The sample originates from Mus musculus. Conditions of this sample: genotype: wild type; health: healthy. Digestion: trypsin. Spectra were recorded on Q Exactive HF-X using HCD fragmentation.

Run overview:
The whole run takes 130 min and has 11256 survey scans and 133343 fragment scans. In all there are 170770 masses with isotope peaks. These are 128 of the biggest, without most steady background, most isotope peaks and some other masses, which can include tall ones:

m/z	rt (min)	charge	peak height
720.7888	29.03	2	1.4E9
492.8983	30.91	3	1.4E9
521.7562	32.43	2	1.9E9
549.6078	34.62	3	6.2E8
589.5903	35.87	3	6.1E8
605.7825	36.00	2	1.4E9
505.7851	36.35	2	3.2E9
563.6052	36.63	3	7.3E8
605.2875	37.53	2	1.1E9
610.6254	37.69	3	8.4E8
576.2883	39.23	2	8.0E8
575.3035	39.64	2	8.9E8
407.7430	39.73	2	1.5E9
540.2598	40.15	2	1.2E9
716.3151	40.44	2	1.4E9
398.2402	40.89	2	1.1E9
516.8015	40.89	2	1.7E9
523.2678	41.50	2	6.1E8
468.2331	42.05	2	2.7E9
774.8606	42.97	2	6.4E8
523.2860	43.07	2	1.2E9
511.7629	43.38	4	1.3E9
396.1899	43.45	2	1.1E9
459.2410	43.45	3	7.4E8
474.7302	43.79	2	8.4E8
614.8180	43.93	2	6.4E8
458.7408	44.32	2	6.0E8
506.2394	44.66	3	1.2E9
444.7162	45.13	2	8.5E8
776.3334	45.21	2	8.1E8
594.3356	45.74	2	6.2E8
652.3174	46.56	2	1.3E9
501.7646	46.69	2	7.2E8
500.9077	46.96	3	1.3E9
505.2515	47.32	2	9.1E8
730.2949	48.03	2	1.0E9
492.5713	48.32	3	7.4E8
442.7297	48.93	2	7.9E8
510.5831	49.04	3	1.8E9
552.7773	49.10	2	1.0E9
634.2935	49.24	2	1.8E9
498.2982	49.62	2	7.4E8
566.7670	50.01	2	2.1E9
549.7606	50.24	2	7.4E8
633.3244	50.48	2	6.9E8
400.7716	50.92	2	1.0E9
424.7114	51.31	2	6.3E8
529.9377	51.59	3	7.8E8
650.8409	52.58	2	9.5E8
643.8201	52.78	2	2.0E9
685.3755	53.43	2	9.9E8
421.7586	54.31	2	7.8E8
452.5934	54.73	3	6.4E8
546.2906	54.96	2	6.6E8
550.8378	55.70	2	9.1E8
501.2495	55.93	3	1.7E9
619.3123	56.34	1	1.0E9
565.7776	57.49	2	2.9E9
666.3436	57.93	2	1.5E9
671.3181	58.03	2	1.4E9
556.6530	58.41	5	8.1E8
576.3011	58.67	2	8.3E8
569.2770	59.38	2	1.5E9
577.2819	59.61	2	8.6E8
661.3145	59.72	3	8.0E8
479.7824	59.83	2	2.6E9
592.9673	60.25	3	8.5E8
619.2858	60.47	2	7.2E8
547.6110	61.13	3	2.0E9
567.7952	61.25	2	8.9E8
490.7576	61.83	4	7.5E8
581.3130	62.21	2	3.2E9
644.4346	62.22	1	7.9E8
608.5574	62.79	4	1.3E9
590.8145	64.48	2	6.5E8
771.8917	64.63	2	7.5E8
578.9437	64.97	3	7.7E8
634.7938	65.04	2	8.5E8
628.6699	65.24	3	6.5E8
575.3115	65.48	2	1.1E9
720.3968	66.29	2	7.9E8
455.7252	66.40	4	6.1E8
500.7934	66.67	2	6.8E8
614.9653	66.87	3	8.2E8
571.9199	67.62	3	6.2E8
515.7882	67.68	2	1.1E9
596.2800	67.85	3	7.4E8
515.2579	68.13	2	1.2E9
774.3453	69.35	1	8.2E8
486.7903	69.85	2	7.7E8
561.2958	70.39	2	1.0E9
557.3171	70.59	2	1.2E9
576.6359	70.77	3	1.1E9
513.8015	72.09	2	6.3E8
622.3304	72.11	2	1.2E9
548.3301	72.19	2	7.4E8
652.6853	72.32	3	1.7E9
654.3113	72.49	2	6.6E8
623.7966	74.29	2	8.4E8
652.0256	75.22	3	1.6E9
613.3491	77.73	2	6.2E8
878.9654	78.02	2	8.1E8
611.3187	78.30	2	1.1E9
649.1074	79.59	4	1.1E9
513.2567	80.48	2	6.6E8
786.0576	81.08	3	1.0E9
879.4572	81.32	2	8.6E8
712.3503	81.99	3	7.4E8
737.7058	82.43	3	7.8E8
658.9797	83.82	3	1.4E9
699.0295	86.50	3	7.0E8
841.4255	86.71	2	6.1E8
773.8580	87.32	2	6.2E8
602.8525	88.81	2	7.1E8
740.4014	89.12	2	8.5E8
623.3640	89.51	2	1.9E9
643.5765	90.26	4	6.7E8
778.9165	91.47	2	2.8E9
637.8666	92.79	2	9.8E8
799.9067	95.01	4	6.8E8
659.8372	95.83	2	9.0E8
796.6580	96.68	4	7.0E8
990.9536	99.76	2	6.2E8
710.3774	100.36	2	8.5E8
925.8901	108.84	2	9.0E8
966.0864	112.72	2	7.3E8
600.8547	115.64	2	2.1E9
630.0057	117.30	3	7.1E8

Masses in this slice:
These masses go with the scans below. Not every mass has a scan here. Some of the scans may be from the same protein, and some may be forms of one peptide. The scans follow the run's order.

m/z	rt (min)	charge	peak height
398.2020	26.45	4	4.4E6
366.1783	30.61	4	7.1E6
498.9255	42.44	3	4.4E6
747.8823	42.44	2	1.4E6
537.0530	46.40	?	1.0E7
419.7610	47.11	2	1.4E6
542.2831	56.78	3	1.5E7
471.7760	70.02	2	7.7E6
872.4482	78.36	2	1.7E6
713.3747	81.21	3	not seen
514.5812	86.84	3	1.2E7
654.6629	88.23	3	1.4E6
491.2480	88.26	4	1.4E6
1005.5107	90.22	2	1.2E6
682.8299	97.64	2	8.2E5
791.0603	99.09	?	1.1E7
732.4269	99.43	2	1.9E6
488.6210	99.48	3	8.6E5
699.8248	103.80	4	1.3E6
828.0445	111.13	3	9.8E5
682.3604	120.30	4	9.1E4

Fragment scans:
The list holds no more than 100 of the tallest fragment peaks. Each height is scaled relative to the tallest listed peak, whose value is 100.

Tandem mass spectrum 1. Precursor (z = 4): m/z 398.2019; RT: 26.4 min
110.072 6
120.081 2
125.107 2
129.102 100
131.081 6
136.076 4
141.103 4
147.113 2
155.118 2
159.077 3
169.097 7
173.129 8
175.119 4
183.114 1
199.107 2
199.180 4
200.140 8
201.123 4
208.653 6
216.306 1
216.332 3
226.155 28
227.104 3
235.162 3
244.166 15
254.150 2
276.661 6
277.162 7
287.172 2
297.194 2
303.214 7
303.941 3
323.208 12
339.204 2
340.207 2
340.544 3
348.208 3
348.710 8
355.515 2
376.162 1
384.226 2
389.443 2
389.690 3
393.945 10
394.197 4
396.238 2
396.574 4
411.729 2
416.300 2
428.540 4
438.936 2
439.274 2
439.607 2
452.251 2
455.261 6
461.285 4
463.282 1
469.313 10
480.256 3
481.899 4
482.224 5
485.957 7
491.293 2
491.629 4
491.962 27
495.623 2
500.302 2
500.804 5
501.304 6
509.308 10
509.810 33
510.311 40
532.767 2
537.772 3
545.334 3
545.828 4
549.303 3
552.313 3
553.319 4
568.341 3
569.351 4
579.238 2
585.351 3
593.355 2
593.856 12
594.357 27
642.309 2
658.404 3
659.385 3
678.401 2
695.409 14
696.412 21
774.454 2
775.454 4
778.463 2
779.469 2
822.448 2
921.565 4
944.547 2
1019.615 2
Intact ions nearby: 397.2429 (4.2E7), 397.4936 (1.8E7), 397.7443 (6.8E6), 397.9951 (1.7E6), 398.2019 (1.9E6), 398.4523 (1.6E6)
Best hit: KQC(cam)VDHYNEIKR
Confidence: high
Also possible: none in contention
From: NADH dehydrogenase [ubiquinone] 1 alpha subcomplex subunit 10, mitochondrial (Ndufa10, Q99LC3)
Peak labels:
| m/z | ion |
|---|---|
| 175.119 | y1 |
| 303.214 | y2 |
| 416.300 | y3 |
| 208.653 | y3++ |
| 659.385 | y5 |
| 822.448 | y6 |
| 411.729 | y6++ |
| 480.256 | y7++ |
| 537.772 | y8++ |
| 200.140 | y3-NH3++ |
| 376.162 | b6-NH3++ |
| 579.238 | b9-NH3++ |
| 393.945 | p-NH3++++ |
| 110.072 | Imm-H |
| 136.076 | Imm-Y |
| 394.197 | p-NH3++++ iso1 |

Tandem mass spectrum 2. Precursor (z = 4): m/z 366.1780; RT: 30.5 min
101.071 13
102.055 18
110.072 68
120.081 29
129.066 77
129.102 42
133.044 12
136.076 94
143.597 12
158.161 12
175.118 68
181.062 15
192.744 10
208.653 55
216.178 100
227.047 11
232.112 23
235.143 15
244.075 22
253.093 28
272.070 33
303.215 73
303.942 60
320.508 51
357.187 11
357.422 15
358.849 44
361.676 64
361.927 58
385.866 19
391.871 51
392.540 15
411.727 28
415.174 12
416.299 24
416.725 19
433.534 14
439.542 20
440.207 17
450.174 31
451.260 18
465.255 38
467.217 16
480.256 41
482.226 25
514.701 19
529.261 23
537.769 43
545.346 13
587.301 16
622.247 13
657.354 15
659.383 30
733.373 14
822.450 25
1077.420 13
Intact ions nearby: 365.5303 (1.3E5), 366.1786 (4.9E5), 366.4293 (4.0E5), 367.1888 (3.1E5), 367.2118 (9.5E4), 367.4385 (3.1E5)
Relative to scan 1, the neutral mass is about 128.10 Da lighter. The peaks in common include that scan's y2, y3, y3++, y5, y6, y6++, y7++ and y8++.
Best hit: QC(cam)VDHYNEIKR
Confidence: very high
Also possible: none in contention
From: NADH dehydrogenase [ubiquinone] 1 alpha subcomplex subunit 10, mitochondrial (Ndufa10, Q99LC3)
Peak labels:
| m/z | ion |
|---|---|
| 175.118 | y1 |
| 303.215 | y2 |
| 416.299 | y3 |
| 208.653 | y3++ |
| 545.346 | y4 |
| 659.383 | y5 |
| 822.450 | y6 |
| 411.727 | y6++ |
| 480.256 | y7++ |
| 320.508 | y7+++ |
| 537.769 | y8++ |
| 358.849 | y8+++ |
| 587.301 | y9++ |
| 391.871 | y9+++ |
| 143.597 | y2-NH3++ |
| 529.261 | y8-NH3++ |
| 272.070 | b2-NH3 |
| 622.247 | b5-H2O |
| 450.174 | b7-H2O++ |
| 514.701 | b8-H2O++ |
| 101.071 | a1 |
| 361.676 | p-H2O++++ |
| 361.927 | p-NH3++++ |
| 253.093 | int DH |
| 415.174 | int HYN |
| 102.055 | Imm-E |
| 110.072 | Imm-H |
| 133.044 | Imm-C(cam) |
| 136.076 | Imm-Y |

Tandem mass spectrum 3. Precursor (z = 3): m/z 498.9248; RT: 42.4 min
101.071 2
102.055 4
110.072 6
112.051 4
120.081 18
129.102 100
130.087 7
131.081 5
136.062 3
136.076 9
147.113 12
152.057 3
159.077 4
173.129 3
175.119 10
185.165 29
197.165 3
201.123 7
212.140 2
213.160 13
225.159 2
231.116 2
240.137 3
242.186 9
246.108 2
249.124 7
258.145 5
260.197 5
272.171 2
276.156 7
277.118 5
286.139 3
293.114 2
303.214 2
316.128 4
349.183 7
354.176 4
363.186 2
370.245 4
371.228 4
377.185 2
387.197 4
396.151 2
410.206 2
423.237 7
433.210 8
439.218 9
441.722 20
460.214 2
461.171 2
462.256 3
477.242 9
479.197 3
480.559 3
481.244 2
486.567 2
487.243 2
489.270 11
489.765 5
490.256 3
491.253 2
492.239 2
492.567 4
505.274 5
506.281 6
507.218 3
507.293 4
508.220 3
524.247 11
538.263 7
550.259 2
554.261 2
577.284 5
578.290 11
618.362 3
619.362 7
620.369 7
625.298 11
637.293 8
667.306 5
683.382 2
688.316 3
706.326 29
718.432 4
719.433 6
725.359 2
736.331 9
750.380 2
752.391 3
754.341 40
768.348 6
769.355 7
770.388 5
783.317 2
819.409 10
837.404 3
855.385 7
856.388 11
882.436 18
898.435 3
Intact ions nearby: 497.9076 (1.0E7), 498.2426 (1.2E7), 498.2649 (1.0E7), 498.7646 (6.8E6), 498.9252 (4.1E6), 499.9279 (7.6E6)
Best hit: KLQPTDSFTQSSR
Confidence: high
Also possible: none in contention
From: Phenazine biosynthesis-like domain-containing protein 1 (Pbld1, Q9DCG6)
Peak labels:
| m/z | ion |
|---|---|
| 175.119 | y1 |
| 349.183 | y3 |
| 477.242 | y4 |
| 578.290 | y5 |
| 725.359 | y6 |
| 363.186 | y6++ |
| 242.186 | b2 |
| 370.245 | b3 |
| 460.214 | y4-NH3 |
| 354.176 | y6-H2O++ |
| 554.261 | y10-H2O++ |
| 225.159 | b2-NH3 |
| 752.391 | b7-H2O |
| 101.071 | Imm-Q |
| 120.081 | Imm-F |
Probable co-eluting peptide: KEEHLSTEDFTR, 3+, precursor 497.91. Ions: b2 258.145, y3 423.237, b4 524.247, y4 538.263, y5 667.306, y6 768.348, y7 855.385

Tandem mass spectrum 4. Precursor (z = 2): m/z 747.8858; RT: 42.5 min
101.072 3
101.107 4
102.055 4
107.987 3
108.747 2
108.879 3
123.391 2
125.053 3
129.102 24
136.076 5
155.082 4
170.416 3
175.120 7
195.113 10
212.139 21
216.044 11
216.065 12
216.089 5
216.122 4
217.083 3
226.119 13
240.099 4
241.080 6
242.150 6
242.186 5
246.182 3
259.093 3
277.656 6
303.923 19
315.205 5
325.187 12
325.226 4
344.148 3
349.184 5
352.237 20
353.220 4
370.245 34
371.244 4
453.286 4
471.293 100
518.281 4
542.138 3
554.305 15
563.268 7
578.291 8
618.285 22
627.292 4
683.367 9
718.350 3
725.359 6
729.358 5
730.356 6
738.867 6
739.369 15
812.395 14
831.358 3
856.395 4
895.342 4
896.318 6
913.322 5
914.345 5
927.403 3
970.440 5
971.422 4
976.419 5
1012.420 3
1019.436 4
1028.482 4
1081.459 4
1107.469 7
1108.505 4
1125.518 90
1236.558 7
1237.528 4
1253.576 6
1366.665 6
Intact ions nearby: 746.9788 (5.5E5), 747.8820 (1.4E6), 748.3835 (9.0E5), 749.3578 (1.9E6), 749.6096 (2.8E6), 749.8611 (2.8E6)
Same neutral mass as scan 3, in a different charge state and at about the same time. Recurring here: scan 3's b2, b3, y1, y3, y5 and y6.
Best hit: KLQPTDSFTQSSR
Confidence: high
Also possible: none in contention
From: Phenazine biosynthesis-like domain-containing protein 1 (Pbld1, Q9DCG6)
Peak labels:
| m/z | ion |
|---|---|
| 175.120 | y1 |
| 349.184 | y3 |
| 578.291 | y5 |
| 725.359 | y6 |
| 812.395 | y7 |
| 1125.518 | y10 |
| 563.268 | y10++ |
| 1253.576 | y11 |
| 627.292 | y11++ |
| 1366.665 | y12 |
| 242.186 | b2 |
| 370.245 | b3 |
| 683.367 | b6 |
| 1108.505 | y10-NH3 |
| 1236.558 | y11-NH3 |
| 618.285 | y11-H2O++ |
| 352.237 | b3-H2O |
| 353.220 | b3-NH3 |
| 101.107 | a1 |
| 738.867 | p-H2O++ |
| 739.369 | p-NH3++ |
| 217.083 | int TD |
| 226.119 | int QP |
| 242.150 | int LQ |
| 101.072 | Imm-Q |

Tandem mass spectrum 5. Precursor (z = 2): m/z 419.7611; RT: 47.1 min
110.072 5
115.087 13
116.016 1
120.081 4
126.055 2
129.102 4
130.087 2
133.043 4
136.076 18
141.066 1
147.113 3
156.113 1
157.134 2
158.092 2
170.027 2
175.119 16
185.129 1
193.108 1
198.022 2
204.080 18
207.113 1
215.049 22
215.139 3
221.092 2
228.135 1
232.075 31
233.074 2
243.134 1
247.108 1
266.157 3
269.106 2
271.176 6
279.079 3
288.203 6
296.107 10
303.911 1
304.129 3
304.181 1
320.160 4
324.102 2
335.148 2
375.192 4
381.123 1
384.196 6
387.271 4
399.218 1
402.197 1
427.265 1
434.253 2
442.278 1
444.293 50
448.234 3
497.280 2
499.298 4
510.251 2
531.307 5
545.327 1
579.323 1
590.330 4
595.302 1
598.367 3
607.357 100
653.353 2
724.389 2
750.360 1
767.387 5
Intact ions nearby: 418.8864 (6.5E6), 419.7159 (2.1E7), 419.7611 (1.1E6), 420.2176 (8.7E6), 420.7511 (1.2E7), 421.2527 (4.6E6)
Best hit: HSIAGIIK
Confidence: high
Also possible: none in contention
From: Tyrosine-protein kinase Fer (Fer, P70451)
Peak labels:
| m/z | ion |
|---|---|
| 147.113 | y1 |
| 579.323 | b6 |
| 129.102 | y1-H2O |
| 130.087 | y1-NH3 |
| 448.234 | b5-H2O |
| 110.072 | Imm-H |

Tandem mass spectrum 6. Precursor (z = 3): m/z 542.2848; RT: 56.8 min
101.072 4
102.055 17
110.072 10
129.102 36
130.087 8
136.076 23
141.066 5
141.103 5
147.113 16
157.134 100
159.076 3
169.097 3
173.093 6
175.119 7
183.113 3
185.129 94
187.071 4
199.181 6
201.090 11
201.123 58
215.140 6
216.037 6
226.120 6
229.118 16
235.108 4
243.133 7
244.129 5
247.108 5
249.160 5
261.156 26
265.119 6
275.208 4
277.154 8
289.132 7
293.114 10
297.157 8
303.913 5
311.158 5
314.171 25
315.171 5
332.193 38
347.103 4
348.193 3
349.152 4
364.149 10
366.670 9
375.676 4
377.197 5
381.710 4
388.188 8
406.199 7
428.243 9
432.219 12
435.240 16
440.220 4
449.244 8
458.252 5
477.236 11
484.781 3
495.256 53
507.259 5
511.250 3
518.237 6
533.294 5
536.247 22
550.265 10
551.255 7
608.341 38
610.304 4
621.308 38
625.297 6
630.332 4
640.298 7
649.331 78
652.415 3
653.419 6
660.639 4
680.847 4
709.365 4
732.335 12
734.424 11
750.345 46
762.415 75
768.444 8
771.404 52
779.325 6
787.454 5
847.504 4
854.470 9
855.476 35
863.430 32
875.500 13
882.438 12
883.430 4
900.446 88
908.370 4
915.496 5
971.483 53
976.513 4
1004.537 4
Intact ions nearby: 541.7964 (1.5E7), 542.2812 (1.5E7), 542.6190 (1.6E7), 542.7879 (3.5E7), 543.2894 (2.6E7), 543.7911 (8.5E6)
Best hit: RYESLLLEADC(cam)KK
Confidence: very high
Also possible: none in contention
From: Fucose mutarotase (Fuom, Q8R2K1)
Peak labels:
| m/z | ion |
|---|---|
| 147.113 | y1 |
| 275.208 | y2 |
| 435.240 | y3 |
| 550.265 | y4 |
| 621.308 | y5 |
| 311.158 | y5++ |
| 750.345 | y6 |
| 375.676 | y6++ |
| 863.430 | y7 |
| 432.219 | y7++ |
| 976.513 | y8 |
| 536.247 | b4 |
| 649.331 | b5 |
| 762.415 | b6 |
| 381.710 | b6++ |
| 875.500 | b7 |
| 1004.537 | b8 |
| 129.102 | y1-H2O |
| 130.087 | y1-NH3 |
| 732.335 | y6-H2O |
| 366.670 | y6-H2O++ |
| 518.237 | b4-H2O |
| 734.424 | a6 |
| 847.504 | a7 |
| 347.103 | int ADC(cam) |
| 102.055 | Imm-E |
| 136.076 | Imm-Y |
Probable co-eluting peptide: LAEYLYANK, 2+, precursor 542.79. Ions: b2 185.129, y2 261.156, b3 314.171, y3 332.193, b4 477.236, y4 495.256, y5 608.341, y6 771.404, y7 900.446, y8 971.483

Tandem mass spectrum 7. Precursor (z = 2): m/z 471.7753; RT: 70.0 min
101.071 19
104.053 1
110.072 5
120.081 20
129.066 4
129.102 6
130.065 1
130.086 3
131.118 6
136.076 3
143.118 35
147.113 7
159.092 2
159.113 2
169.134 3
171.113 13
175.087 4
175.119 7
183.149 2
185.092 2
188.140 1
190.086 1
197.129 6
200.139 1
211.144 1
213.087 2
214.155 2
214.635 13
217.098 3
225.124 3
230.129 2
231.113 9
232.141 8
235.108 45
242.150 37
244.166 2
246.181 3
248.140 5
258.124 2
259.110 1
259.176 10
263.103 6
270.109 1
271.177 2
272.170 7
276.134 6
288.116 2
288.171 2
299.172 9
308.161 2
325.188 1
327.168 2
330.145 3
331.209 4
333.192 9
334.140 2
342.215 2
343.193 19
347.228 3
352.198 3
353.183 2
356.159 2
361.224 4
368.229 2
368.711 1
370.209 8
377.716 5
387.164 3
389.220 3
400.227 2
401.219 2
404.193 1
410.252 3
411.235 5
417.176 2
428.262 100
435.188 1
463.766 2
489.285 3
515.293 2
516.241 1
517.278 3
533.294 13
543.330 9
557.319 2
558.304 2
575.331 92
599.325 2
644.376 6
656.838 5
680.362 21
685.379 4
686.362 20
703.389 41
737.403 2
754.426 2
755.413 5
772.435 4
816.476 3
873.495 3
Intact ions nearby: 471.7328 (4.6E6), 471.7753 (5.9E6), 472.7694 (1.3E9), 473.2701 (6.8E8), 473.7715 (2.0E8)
Best hit: GLQTPIWK
Confidence: very high
Also possible: none in contention
From: Fucose mutarotase (Fuom, Q8R2K1)
Peak labels:
| m/z | ion |
|---|---|
| 147.113 | y1 |
| 333.192 | y2 |
| 543.330 | y4 |
| 272.170 | y4++ |
| 644.376 | y5 |
| 772.435 | y6 |
| 171.113 | b2 |
| 299.172 | b3 |
| 129.102 | y1-H2O |
| 130.086 | y1-NH3 |
| 754.426 | y6-H2O |
| 755.413 | y6-NH3 |
| 377.716 | y6-H2O++ |
| 143.118 | a2 |
| 271.177 | a3 |
| 101.071 | Imm-Q |
| 159.092 | Imm-W |

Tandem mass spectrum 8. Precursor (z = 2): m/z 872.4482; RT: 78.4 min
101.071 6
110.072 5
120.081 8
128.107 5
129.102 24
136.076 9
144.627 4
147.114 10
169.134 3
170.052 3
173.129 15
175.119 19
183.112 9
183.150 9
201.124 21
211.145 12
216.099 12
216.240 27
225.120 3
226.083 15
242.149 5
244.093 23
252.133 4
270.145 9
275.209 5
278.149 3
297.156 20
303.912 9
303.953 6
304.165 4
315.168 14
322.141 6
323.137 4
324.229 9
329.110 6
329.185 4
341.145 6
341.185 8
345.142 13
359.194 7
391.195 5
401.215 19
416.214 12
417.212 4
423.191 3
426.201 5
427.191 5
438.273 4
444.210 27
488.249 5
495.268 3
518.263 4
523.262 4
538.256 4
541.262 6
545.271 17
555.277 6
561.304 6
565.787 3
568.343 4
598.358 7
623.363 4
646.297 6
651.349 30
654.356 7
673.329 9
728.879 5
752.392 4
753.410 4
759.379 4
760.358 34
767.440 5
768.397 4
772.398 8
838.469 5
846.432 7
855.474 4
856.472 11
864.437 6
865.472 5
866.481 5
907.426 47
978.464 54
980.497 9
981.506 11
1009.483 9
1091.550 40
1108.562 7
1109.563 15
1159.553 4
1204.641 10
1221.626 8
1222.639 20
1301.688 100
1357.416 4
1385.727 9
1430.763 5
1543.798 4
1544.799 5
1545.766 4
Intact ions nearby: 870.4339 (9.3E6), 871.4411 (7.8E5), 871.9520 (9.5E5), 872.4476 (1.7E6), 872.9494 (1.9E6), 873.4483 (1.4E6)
Best hit: VTSAYLQ(deam)DIENAYKK
Confidence: high
Also possible: none in contention
From: NADH dehydrogenase [ubiquinone] 1 alpha subcomplex subunit 10, mitochondrial (Ndufa10, Q99LC3)
Peak labels:
| m/z | ion |
|---|---|
| 147.114 | y1 |
| 275.209 | y2 |
| 438.273 | y3 |
| 623.363 | y5 |
| 752.392 | y6 |
| 865.472 | y7 |
| 980.497 | y8 |
| 1109.563 | y9 |
| 555.277 | y9++ |
| 1222.639 | y10 |
| 728.879 | y12++ |
| 772.398 | y13++ |
| 201.124 | b2 |
| 359.194 | b4 |
| 129.102 | y1-H2O |
| 1091.550 | y9-H2O |
| 1204.641 | y10-H2O |
| 183.112 | b2-H2O |
| 270.145 | b3-H2O |
| 341.185 | b4-H2O |
| 173.129 | a2 |
| 322.141 | int SAY |
| 423.191 | int TSAY |
| 136.076 | Imm-Y |
| 866.481 | y7 iso1 |
| 981.506 | y8 iso1 |

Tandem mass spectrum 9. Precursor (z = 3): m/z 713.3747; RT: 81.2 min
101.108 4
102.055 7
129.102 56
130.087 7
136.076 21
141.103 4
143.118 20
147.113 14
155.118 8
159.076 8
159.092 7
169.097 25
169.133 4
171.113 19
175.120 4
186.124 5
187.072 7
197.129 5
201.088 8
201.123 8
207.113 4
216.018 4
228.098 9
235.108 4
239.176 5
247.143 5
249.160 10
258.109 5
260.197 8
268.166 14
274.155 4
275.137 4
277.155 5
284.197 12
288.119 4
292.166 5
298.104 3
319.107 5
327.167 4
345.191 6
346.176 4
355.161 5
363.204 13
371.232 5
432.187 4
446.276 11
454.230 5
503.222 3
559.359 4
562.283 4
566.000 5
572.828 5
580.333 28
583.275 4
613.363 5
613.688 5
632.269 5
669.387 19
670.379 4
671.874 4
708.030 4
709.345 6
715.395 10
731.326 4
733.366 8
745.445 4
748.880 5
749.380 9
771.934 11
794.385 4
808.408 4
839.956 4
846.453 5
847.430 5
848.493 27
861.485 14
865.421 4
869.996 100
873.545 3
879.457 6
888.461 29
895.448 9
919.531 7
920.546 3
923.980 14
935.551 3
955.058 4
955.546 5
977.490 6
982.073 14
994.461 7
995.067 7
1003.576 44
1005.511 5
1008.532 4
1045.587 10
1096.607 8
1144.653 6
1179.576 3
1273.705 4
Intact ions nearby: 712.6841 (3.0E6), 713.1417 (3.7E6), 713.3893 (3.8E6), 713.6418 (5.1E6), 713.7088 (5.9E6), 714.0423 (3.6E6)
Best hit: KYAPGYNAEVGDKWIWLK
Confidence: very high
Also possible: none in contention
From: NADH dehydrogenase [ubiquinone] 1 alpha subcomplex subunit 10, mitochondrial (Ndufa10, Q99LC3)
Peak labels:
| m/z | ion |
|---|---|
| 147.113 | y1 |
| 260.197 | y2 |
| 446.276 | y3 |
| 559.359 | y4 |
| 745.445 | y5 |
| 1045.587 | y8 |
| 1144.653 | y9 |
| 572.828 | y9++ |
| 1273.705 | y10 |
| 888.461 | y15++ |
| 923.980 | y16++ |
| 1005.511 | y17++ |
| 292.166 | b2 |
| 363.204 | b3 |
| 794.385 | b7 |
| 865.421 | b8 |
| 994.461 | b9 |
| 129.102 | y1-H2O |
| 130.087 | y1-NH3 |
| 879.457 | y15-H2O++ |
| 274.155 | b2-H2O |
| 275.137 | b2-NH3 |
| 345.191 | b3-H2O |
| 346.176 | b3-NH3 |
| 101.108 | a1 |
| 432.187 | int PGYN |
| 632.269 | int PGYNAE |
| 102.055 | Imm-E |
| 136.076 | Imm-Y |
| 159.092 | Imm-W |
Probable co-eluting peptide: SC(cam)AMMLGC(cam)VIER, 2+, precursor 713.82. Ions: y1 175.120, b3 319.107, y6 733.366, y7 846.453, y8 977.490, y10 1179.576

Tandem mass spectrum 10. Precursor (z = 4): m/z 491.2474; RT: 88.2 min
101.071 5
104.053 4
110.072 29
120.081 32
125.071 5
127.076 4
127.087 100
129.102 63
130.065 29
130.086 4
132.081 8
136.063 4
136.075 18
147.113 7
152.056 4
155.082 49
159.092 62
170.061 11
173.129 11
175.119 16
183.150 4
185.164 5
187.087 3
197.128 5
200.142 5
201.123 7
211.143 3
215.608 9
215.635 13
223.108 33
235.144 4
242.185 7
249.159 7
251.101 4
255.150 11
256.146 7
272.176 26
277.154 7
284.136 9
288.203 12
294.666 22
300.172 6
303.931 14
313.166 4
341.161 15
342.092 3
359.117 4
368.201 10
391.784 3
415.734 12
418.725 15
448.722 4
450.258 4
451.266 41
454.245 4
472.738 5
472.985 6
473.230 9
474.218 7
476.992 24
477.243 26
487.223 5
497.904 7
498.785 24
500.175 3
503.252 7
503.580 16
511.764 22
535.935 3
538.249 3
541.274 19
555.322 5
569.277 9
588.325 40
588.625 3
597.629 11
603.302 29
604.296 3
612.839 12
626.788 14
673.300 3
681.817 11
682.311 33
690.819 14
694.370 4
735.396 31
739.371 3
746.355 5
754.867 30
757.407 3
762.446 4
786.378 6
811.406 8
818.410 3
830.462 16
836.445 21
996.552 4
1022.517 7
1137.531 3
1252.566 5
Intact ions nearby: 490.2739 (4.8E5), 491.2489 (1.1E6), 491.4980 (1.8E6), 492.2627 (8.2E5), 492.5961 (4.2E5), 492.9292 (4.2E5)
Best hit: GPWLKQDDWTFHYLR
Confidence: very high
Also possible: none in contention
From: NADH dehydrogenase [ubiquinone] 1 alpha subcomplex subunit 10, mitochondrial (Ndufa10, Q99LC3)
Peak labels:
| m/z | ion |
|---|---|
| 175.119 | y1 |
| 288.203 | y2 |
| 451.266 | y3 |
| 588.325 | y4 |
| 294.666 | y4++ |
| 735.396 | y5 |
| 368.201 | y5++ |
| 836.445 | y6 |
| 418.725 | y6++ |
| 1022.517 | y7 |
| 511.764 | y7++ |
| 569.277 | y8++ |
| 1252.566 | y9 |
| 626.788 | y9++ |
| 690.819 | y10++ |
| 754.867 | y11++ |
| 503.580 | y11+++ |
| 811.406 | y12++ |
| 541.274 | y12+++ |
| 603.302 | y13+++ |
| 476.992 | y14++++ |
| 155.082 | b2 |
| 341.161 | b3 |
| 454.245 | b4 |
| 503.252 | y7-NH3++ |
| 681.817 | y10-H2O++ |
| 682.311 | y10-NH3++ |
| 746.355 | y11-NH3++ |
| 127.087 | a2 |
| 313.166 | a3 |
| 242.185 | int LK |
| 249.159 | int YL-CO |
| 272.176 | int WL-CO |
| 277.154 | int YL |
| 300.172 | int WL |
| 359.117 | int QDD |
| 101.071 | Imm-Q |
| 110.072 | Imm-H |
| 120.081 | Imm-F |
| 136.075 | Imm-Y |
| 159.092 | Imm-W |
| 477.243 | y14++++ iso1 |

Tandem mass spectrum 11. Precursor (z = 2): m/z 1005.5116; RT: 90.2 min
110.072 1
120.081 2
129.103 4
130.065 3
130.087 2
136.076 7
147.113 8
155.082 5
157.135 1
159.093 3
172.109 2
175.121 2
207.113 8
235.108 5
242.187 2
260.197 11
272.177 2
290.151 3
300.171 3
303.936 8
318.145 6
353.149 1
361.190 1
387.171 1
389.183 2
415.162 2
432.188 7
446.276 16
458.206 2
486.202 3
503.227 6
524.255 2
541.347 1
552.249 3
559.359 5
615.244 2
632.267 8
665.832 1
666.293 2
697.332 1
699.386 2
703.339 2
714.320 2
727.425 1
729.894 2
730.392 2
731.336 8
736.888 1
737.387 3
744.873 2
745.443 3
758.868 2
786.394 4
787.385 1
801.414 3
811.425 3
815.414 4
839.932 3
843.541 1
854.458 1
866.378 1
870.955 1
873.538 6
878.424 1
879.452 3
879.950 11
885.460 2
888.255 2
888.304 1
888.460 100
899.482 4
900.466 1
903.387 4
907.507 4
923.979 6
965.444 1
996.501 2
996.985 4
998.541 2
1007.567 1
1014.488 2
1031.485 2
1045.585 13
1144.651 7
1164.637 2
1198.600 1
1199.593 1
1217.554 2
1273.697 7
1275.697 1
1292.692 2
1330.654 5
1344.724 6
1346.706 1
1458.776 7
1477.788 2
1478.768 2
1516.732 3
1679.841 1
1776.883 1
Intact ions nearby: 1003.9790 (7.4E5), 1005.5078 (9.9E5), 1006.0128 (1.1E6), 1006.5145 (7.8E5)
Relative to scan 9, the neutral mass is about 128.09 Da lighter. Shared peaks include that scan's y3, y4, y5, y8, y9, y10, y15++ and y16++. Moved by the same mass: that scan's b3 to 235.108 (b2 here), b7 to 666.293 (b6 here), b9 to 866.378 (b8 here).
Best hit: YAPGYNAEVGDKWIWLK
Confidence: very high
Also possible: none in contention
From: NADH dehydrogenase [ubiquinone] 1 alpha subcomplex subunit 10, mitochondrial (Ndufa10, Q99LC3)
Peak labels:
| m/z | ion |
|---|---|
| 147.113 | y1 |
| 260.197 | y2 |
| 446.276 | y3 |
| 559.359 | y4 |
| 745.443 | y5 |
| 873.538 | y6 |
| 1045.585 | y8 |
| 1144.651 | y9 |
| 1273.697 | y10 |
| 1344.724 | y11 |
| 1458.776 | y12 |
| 729.894 | y12++ |
| 811.425 | y13++ |
| 839.932 | y14++ |
| 888.460 | y15++ |
| 923.979 | y16++ |
| 235.108 | b2 |
| 389.183 | b4 |
| 552.249 | b5 |
| 666.293 | b6 |
| 866.378 | b8 |
| 965.444 | b9 |
| 129.103 | y1-H2O |
| 130.087 | y1-NH3 |
| 242.187 | y2-H2O |
| 541.347 | y4-H2O |
| 879.452 | y15-H2O++ |
| 879.950 | y15-NH3++ |
| 207.113 | a2 |
| 361.190 | a4 |
| 524.255 | a5 |
| 996.501 | p-H2O++ |
| 996.985 | p-NH3++ |
| 155.082 | int PG |
| 272.177 | int WI-CO |
| 300.171 | int WI |
| 318.145 | int PGY |
| 432.188 | int PGYN |
| 503.227 | int PGYNA |
| 632.267 | int PGYNAE |
| 136.076 | Imm-Y |
| 159.093 | Imm-W |
| 730.392 | y12++ iso1 |

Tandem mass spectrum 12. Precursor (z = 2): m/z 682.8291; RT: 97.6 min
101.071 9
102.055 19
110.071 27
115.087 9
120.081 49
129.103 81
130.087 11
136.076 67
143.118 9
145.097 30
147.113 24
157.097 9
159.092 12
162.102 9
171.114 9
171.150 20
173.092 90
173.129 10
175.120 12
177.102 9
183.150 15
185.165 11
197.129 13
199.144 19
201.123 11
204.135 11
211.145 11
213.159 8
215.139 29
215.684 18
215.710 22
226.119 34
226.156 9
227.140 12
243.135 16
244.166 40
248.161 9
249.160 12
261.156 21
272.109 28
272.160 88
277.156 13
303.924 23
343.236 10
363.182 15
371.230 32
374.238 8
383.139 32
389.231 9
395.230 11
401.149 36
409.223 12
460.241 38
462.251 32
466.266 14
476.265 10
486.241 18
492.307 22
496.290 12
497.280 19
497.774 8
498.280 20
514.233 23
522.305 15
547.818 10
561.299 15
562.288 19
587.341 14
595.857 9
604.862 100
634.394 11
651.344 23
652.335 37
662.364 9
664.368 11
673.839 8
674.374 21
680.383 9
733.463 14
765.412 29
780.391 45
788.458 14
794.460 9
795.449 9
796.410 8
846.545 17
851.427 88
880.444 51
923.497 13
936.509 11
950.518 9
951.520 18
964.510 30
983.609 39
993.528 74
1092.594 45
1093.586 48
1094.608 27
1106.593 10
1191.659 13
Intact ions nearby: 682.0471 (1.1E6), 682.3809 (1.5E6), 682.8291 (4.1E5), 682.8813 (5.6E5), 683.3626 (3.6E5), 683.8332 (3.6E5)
Best hit: C(pyrocam)KEIAEELFSR
Confidence: moderate
Also possible: none in contention
From: AMP deaminase 2 (Ampd2, Q9DBT5), if the peptide is right
Peak labels:
| m/z | ion |
|---|---|
| 175.120 | y1 |
| 409.223 | y3 |
| 522.305 | y4 |
| 651.344 | y5 |
| 780.391 | y6 |
| 851.427 | y7 |
| 964.510 | y8 |
| 272.109 | b2 |
| 401.149 | b3 |
| 514.233 | b4 |
| 383.139 | b3-H2O |
| 486.241 | a4 |
| 102.055 | Imm-E |
| 120.081 | Imm-F |

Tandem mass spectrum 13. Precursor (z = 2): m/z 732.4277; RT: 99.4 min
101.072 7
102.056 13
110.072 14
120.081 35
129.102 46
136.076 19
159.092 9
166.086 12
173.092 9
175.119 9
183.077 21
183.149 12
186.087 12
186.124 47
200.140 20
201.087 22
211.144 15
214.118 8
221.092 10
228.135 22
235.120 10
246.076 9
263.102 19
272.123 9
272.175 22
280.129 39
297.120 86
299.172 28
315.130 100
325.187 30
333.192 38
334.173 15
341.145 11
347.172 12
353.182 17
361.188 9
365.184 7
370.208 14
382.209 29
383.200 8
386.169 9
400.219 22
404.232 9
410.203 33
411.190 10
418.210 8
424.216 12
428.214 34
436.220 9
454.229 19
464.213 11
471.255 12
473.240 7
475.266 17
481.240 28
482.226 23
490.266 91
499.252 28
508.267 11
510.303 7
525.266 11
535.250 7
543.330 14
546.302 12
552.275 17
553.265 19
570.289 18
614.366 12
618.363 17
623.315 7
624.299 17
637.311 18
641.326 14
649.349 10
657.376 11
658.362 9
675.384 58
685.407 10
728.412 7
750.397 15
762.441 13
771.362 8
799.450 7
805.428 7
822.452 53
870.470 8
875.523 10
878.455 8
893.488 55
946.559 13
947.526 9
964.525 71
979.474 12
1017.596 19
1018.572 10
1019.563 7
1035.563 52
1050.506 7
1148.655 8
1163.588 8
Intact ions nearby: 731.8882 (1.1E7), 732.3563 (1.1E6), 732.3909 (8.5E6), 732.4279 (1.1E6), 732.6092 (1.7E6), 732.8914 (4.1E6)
Best hit: YGLLAAILGDKTTK
Confidence: high
Also possible: none in contention
From: NADH dehydrogenase [ubiquinone] 1 alpha subcomplex subunit 10, mitochondrial (Ndufa10, Q99LC3)
Peak labels:
| m/z | ion |
|---|---|
| 649.349 | y6 |
| 762.441 | y7 |
| 875.523 | y8 |
| 946.559 | y9 |
| 1017.596 | y10 |
| 221.092 | b2 |
| 334.173 | b3 |
| 129.102 | y1-H2O |
| 136.076 | Imm-Y |
Probable co-eluting peptide: EANLAAAFGKPINF, 2+, precursor 731.89. Ions: y1 166.086, b2 201.087, y2 280.129, b3 315.130, b4 428.214, y4 490.266, b5 499.252, b6 570.289, y5 618.363, b7 641.326, y6 675.384, y7 822.452, y8 893.488, y9 964.525, y10 1035.563, y11 1148.655

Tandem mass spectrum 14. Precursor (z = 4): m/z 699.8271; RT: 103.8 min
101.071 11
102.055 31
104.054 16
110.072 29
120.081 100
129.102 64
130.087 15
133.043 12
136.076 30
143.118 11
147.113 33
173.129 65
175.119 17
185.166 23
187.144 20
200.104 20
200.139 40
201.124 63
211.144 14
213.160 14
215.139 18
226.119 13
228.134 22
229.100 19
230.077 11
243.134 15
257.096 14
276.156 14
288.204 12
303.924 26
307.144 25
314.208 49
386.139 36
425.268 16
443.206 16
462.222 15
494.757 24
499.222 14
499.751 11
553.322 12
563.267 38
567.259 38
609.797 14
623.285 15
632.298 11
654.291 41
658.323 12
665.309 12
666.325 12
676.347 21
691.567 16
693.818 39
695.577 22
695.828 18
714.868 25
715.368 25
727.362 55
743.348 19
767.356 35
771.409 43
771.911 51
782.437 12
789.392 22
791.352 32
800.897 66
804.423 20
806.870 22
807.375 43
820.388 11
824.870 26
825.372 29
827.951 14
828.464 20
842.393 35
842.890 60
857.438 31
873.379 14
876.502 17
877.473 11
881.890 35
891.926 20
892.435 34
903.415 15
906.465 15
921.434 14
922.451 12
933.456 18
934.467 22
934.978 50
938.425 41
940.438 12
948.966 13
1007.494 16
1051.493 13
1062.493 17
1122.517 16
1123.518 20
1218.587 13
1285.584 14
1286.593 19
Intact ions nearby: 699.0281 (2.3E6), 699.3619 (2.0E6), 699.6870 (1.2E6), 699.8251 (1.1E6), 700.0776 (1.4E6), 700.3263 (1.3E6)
Best hit: EGKDKDFTLNDFGFMIFHSPYC(cam)K
Confidence: very high
Also possible: none in contention
From: Hydroxymethylglutaryl-CoA synthase, cytoplasmic (Hmgcs1, Q8JZK9)
Peak labels:
| m/z | ion |
|---|---|
| 147.113 | y1 |
| 307.144 | y2 |
| 567.259 | y4 |
| 654.291 | y5 |
| 791.352 | y6 |
| 938.425 | y7 |
| 1051.493 | y8 |
| 665.309 | y10++ |
| 693.818 | y11++ |
| 767.356 | y12++ |
| 824.870 | y13++ |
| 881.890 | y14++ |
| 1062.493 | y17++ |
| 820.388 | b7 |
| 921.434 | b8 |
| 632.298 | b11++ |
| 129.102 | y1-H2O |
| 130.087 | y1-NH3 |
| 903.415 | b8-H2O |
| 623.285 | b11-H2O++ |
| 102.055 | a1 |
| 695.577 | p-NH3++++ |
| 104.054 | Imm-M |
| 110.072 | Imm-H |
| 120.081 | Imm-F |
| 133.043 | Imm-C(cam) |
| 136.076 | Imm-Y |
| 695.828 | p-NH3++++ iso1 |
| 825.372 | y13++ iso1 |

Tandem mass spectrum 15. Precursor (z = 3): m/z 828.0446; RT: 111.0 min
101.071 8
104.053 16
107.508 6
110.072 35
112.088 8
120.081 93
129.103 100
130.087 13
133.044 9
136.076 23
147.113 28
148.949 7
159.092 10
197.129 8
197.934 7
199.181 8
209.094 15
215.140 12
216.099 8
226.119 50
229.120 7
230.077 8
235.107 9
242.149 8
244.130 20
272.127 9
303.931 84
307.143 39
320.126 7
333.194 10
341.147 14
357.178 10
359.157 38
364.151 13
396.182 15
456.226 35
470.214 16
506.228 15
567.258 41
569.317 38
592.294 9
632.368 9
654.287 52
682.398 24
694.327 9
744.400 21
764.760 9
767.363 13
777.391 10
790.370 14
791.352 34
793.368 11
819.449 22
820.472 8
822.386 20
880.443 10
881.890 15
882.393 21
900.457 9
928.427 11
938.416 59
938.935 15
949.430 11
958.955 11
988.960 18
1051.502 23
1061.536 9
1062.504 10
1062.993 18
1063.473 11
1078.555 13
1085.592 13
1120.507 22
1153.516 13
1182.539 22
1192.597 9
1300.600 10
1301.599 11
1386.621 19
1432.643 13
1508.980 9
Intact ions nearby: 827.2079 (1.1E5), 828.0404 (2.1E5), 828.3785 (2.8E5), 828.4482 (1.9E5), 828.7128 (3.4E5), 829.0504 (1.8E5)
Against scan 14, the neutral mass is about 314.17 Da lighter. Recurring here: that scan's y4, y5, y6, y7, y8, y12++, y14++ and y17++. Moved by the same mass: scan 14's b7 to 506.228 (b4 here).
Best hit: DKDFTLNDFGFMIFHSPYC(cam)K
Confidence: very high
Also possible: none in contention
From: Hydroxymethylglutaryl-CoA synthase, cytoplasmic (Hmgcs1, Q8JZK9)
Peak labels:
| m/z | ion |
|---|---|
| 147.113 | y1 |
| 307.143 | y2 |
| 470.214 | y3 |
| 567.258 | y4 |
| 654.287 | y5 |
| 791.352 | y6 |
| 396.182 | y6++ |
| 938.416 | y7 |
| 1051.502 | y8 |
| 1182.539 | y9 |
| 1386.621 | y11 |
| 767.363 | y12++ |
| 881.890 | y14++ |
| 988.960 | y16++ |
| 1062.504 | y17++ |
| 244.130 | b2 |
| 359.157 | b3 |
| 506.228 | b4 |
| 949.430 | b8 |
| 1153.516 | b10 |
| 1300.600 | b11 |
| 129.103 | y1-H2O |
| 130.087 | y1-NH3 |
| 226.119 | b2-H2O |
| 341.147 | b3-H2O |
| 822.386 | p-NH3+++ |
| 197.129 | int TL-H2O |
| 215.140 | int TL |
| 230.077 | int ND |
| 320.126 | int DFG |
| 364.151 | int DFT |
| 104.053 | Imm-M |
| 110.072 | Imm-H |
| 120.081 | Imm-F |
| 133.044 | Imm-C(cam) |
| 136.076 | Imm-Y |
| 882.393 | y14++ iso1 |
| 1301.599 | b11 iso1 |

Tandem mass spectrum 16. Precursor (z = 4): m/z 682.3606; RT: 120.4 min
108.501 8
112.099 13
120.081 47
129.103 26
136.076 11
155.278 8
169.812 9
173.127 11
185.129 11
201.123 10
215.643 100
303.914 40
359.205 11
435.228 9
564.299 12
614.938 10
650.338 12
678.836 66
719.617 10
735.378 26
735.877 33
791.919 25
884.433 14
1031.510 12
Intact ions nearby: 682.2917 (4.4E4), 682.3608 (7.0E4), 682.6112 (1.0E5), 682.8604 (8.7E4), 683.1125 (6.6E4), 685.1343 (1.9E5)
Best hit: LALENEVDFILLGGDLFHENKPSR
Confidence: high
Also possible: none in contention
From: Double-strand break repair protein MRE11 (Mre11, Q61216)
Peak labels:
| m/z | ion |
|---|---|
| 359.205 | y3 |
| 201.123 | y5+++ |
| 564.299 | y9++ |
| 650.338 | y11++ |
| 678.836 | y12++ |
| 735.378 | y13++ |
| 791.919 | y14++ |
| 185.129 | b2 |
| 884.433 | b8 |
| 1031.510 | b9 |
| 120.081 | Imm-F |
| 735.877 | y13++ iso1 |

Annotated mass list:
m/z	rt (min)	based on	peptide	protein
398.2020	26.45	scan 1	KQC(cam)VDHYNEIKR	Ndufa10
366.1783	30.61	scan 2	QC(cam)VDHYNEIKR	Ndufa10
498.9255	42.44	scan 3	KLQPTDSFTQSSR	Pbld1
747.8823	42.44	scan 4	KLQPTDSFTQSSR	Pbld1
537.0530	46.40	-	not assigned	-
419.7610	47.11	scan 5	HSIAGIIK	Fer
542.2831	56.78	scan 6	RYESLLLEADC(cam)KK	Fuom
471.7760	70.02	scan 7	GLQTPIWK	Fuom
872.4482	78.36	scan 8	VTSAYLQ(deam)DIENAYKK	Ndufa10
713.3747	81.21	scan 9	KYAPGYNAEVGDKWIWLK	Ndufa10
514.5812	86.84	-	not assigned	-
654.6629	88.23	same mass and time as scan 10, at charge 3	GPWLKQDDWTFHYLR	Ndufa10
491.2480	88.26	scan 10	GPWLKQDDWTFHYLR	Ndufa10
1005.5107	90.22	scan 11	YAPGYNAEVGDKWIWLK	Ndufa10
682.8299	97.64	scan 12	C(pyrocam)KEIAEELFSR (uncertain)	Ampd2, if the peptide is right
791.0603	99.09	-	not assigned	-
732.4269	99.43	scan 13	YGLLAAILGDKTTK	Ndufa10
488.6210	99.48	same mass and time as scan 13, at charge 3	YGLLAAILGDKTTK	Ndufa10
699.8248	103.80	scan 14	EGKDKDFTLNDFGFMIFHSPYC(cam)K	Hmgcs1
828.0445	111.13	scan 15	DKDFTLNDFGFMIFHSPYC(cam)K	Hmgcs1
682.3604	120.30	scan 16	LALENEVDFILLGGDLFHENKPSR	Mre11

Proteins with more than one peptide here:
- Scans 1, 2, 8, 9, 10, 11 and 13: 7 peptides of NADH dehydrogenase [ubiquinone] 1 alpha subcomplex subunit 10, mitochondrial (Ndufa10, Q99LC3). These scans cover residues 38-51, 181-192, 229-243, 281-295 and 338-355 of its 355 residues.
- Scans 6 and 7: 2 peptides of Fucose mutarotase (Fuom, Q8R2K1). These scans cover residues 89-109 of its 153 residues.
- Scans 14 and 15: 2 peptides of Hydroxymethylglutaryl-CoA synthase, cytoplasmic (Hmgcs1, Q8JZK9). These scans cover residues 247-269 of its 520 residues.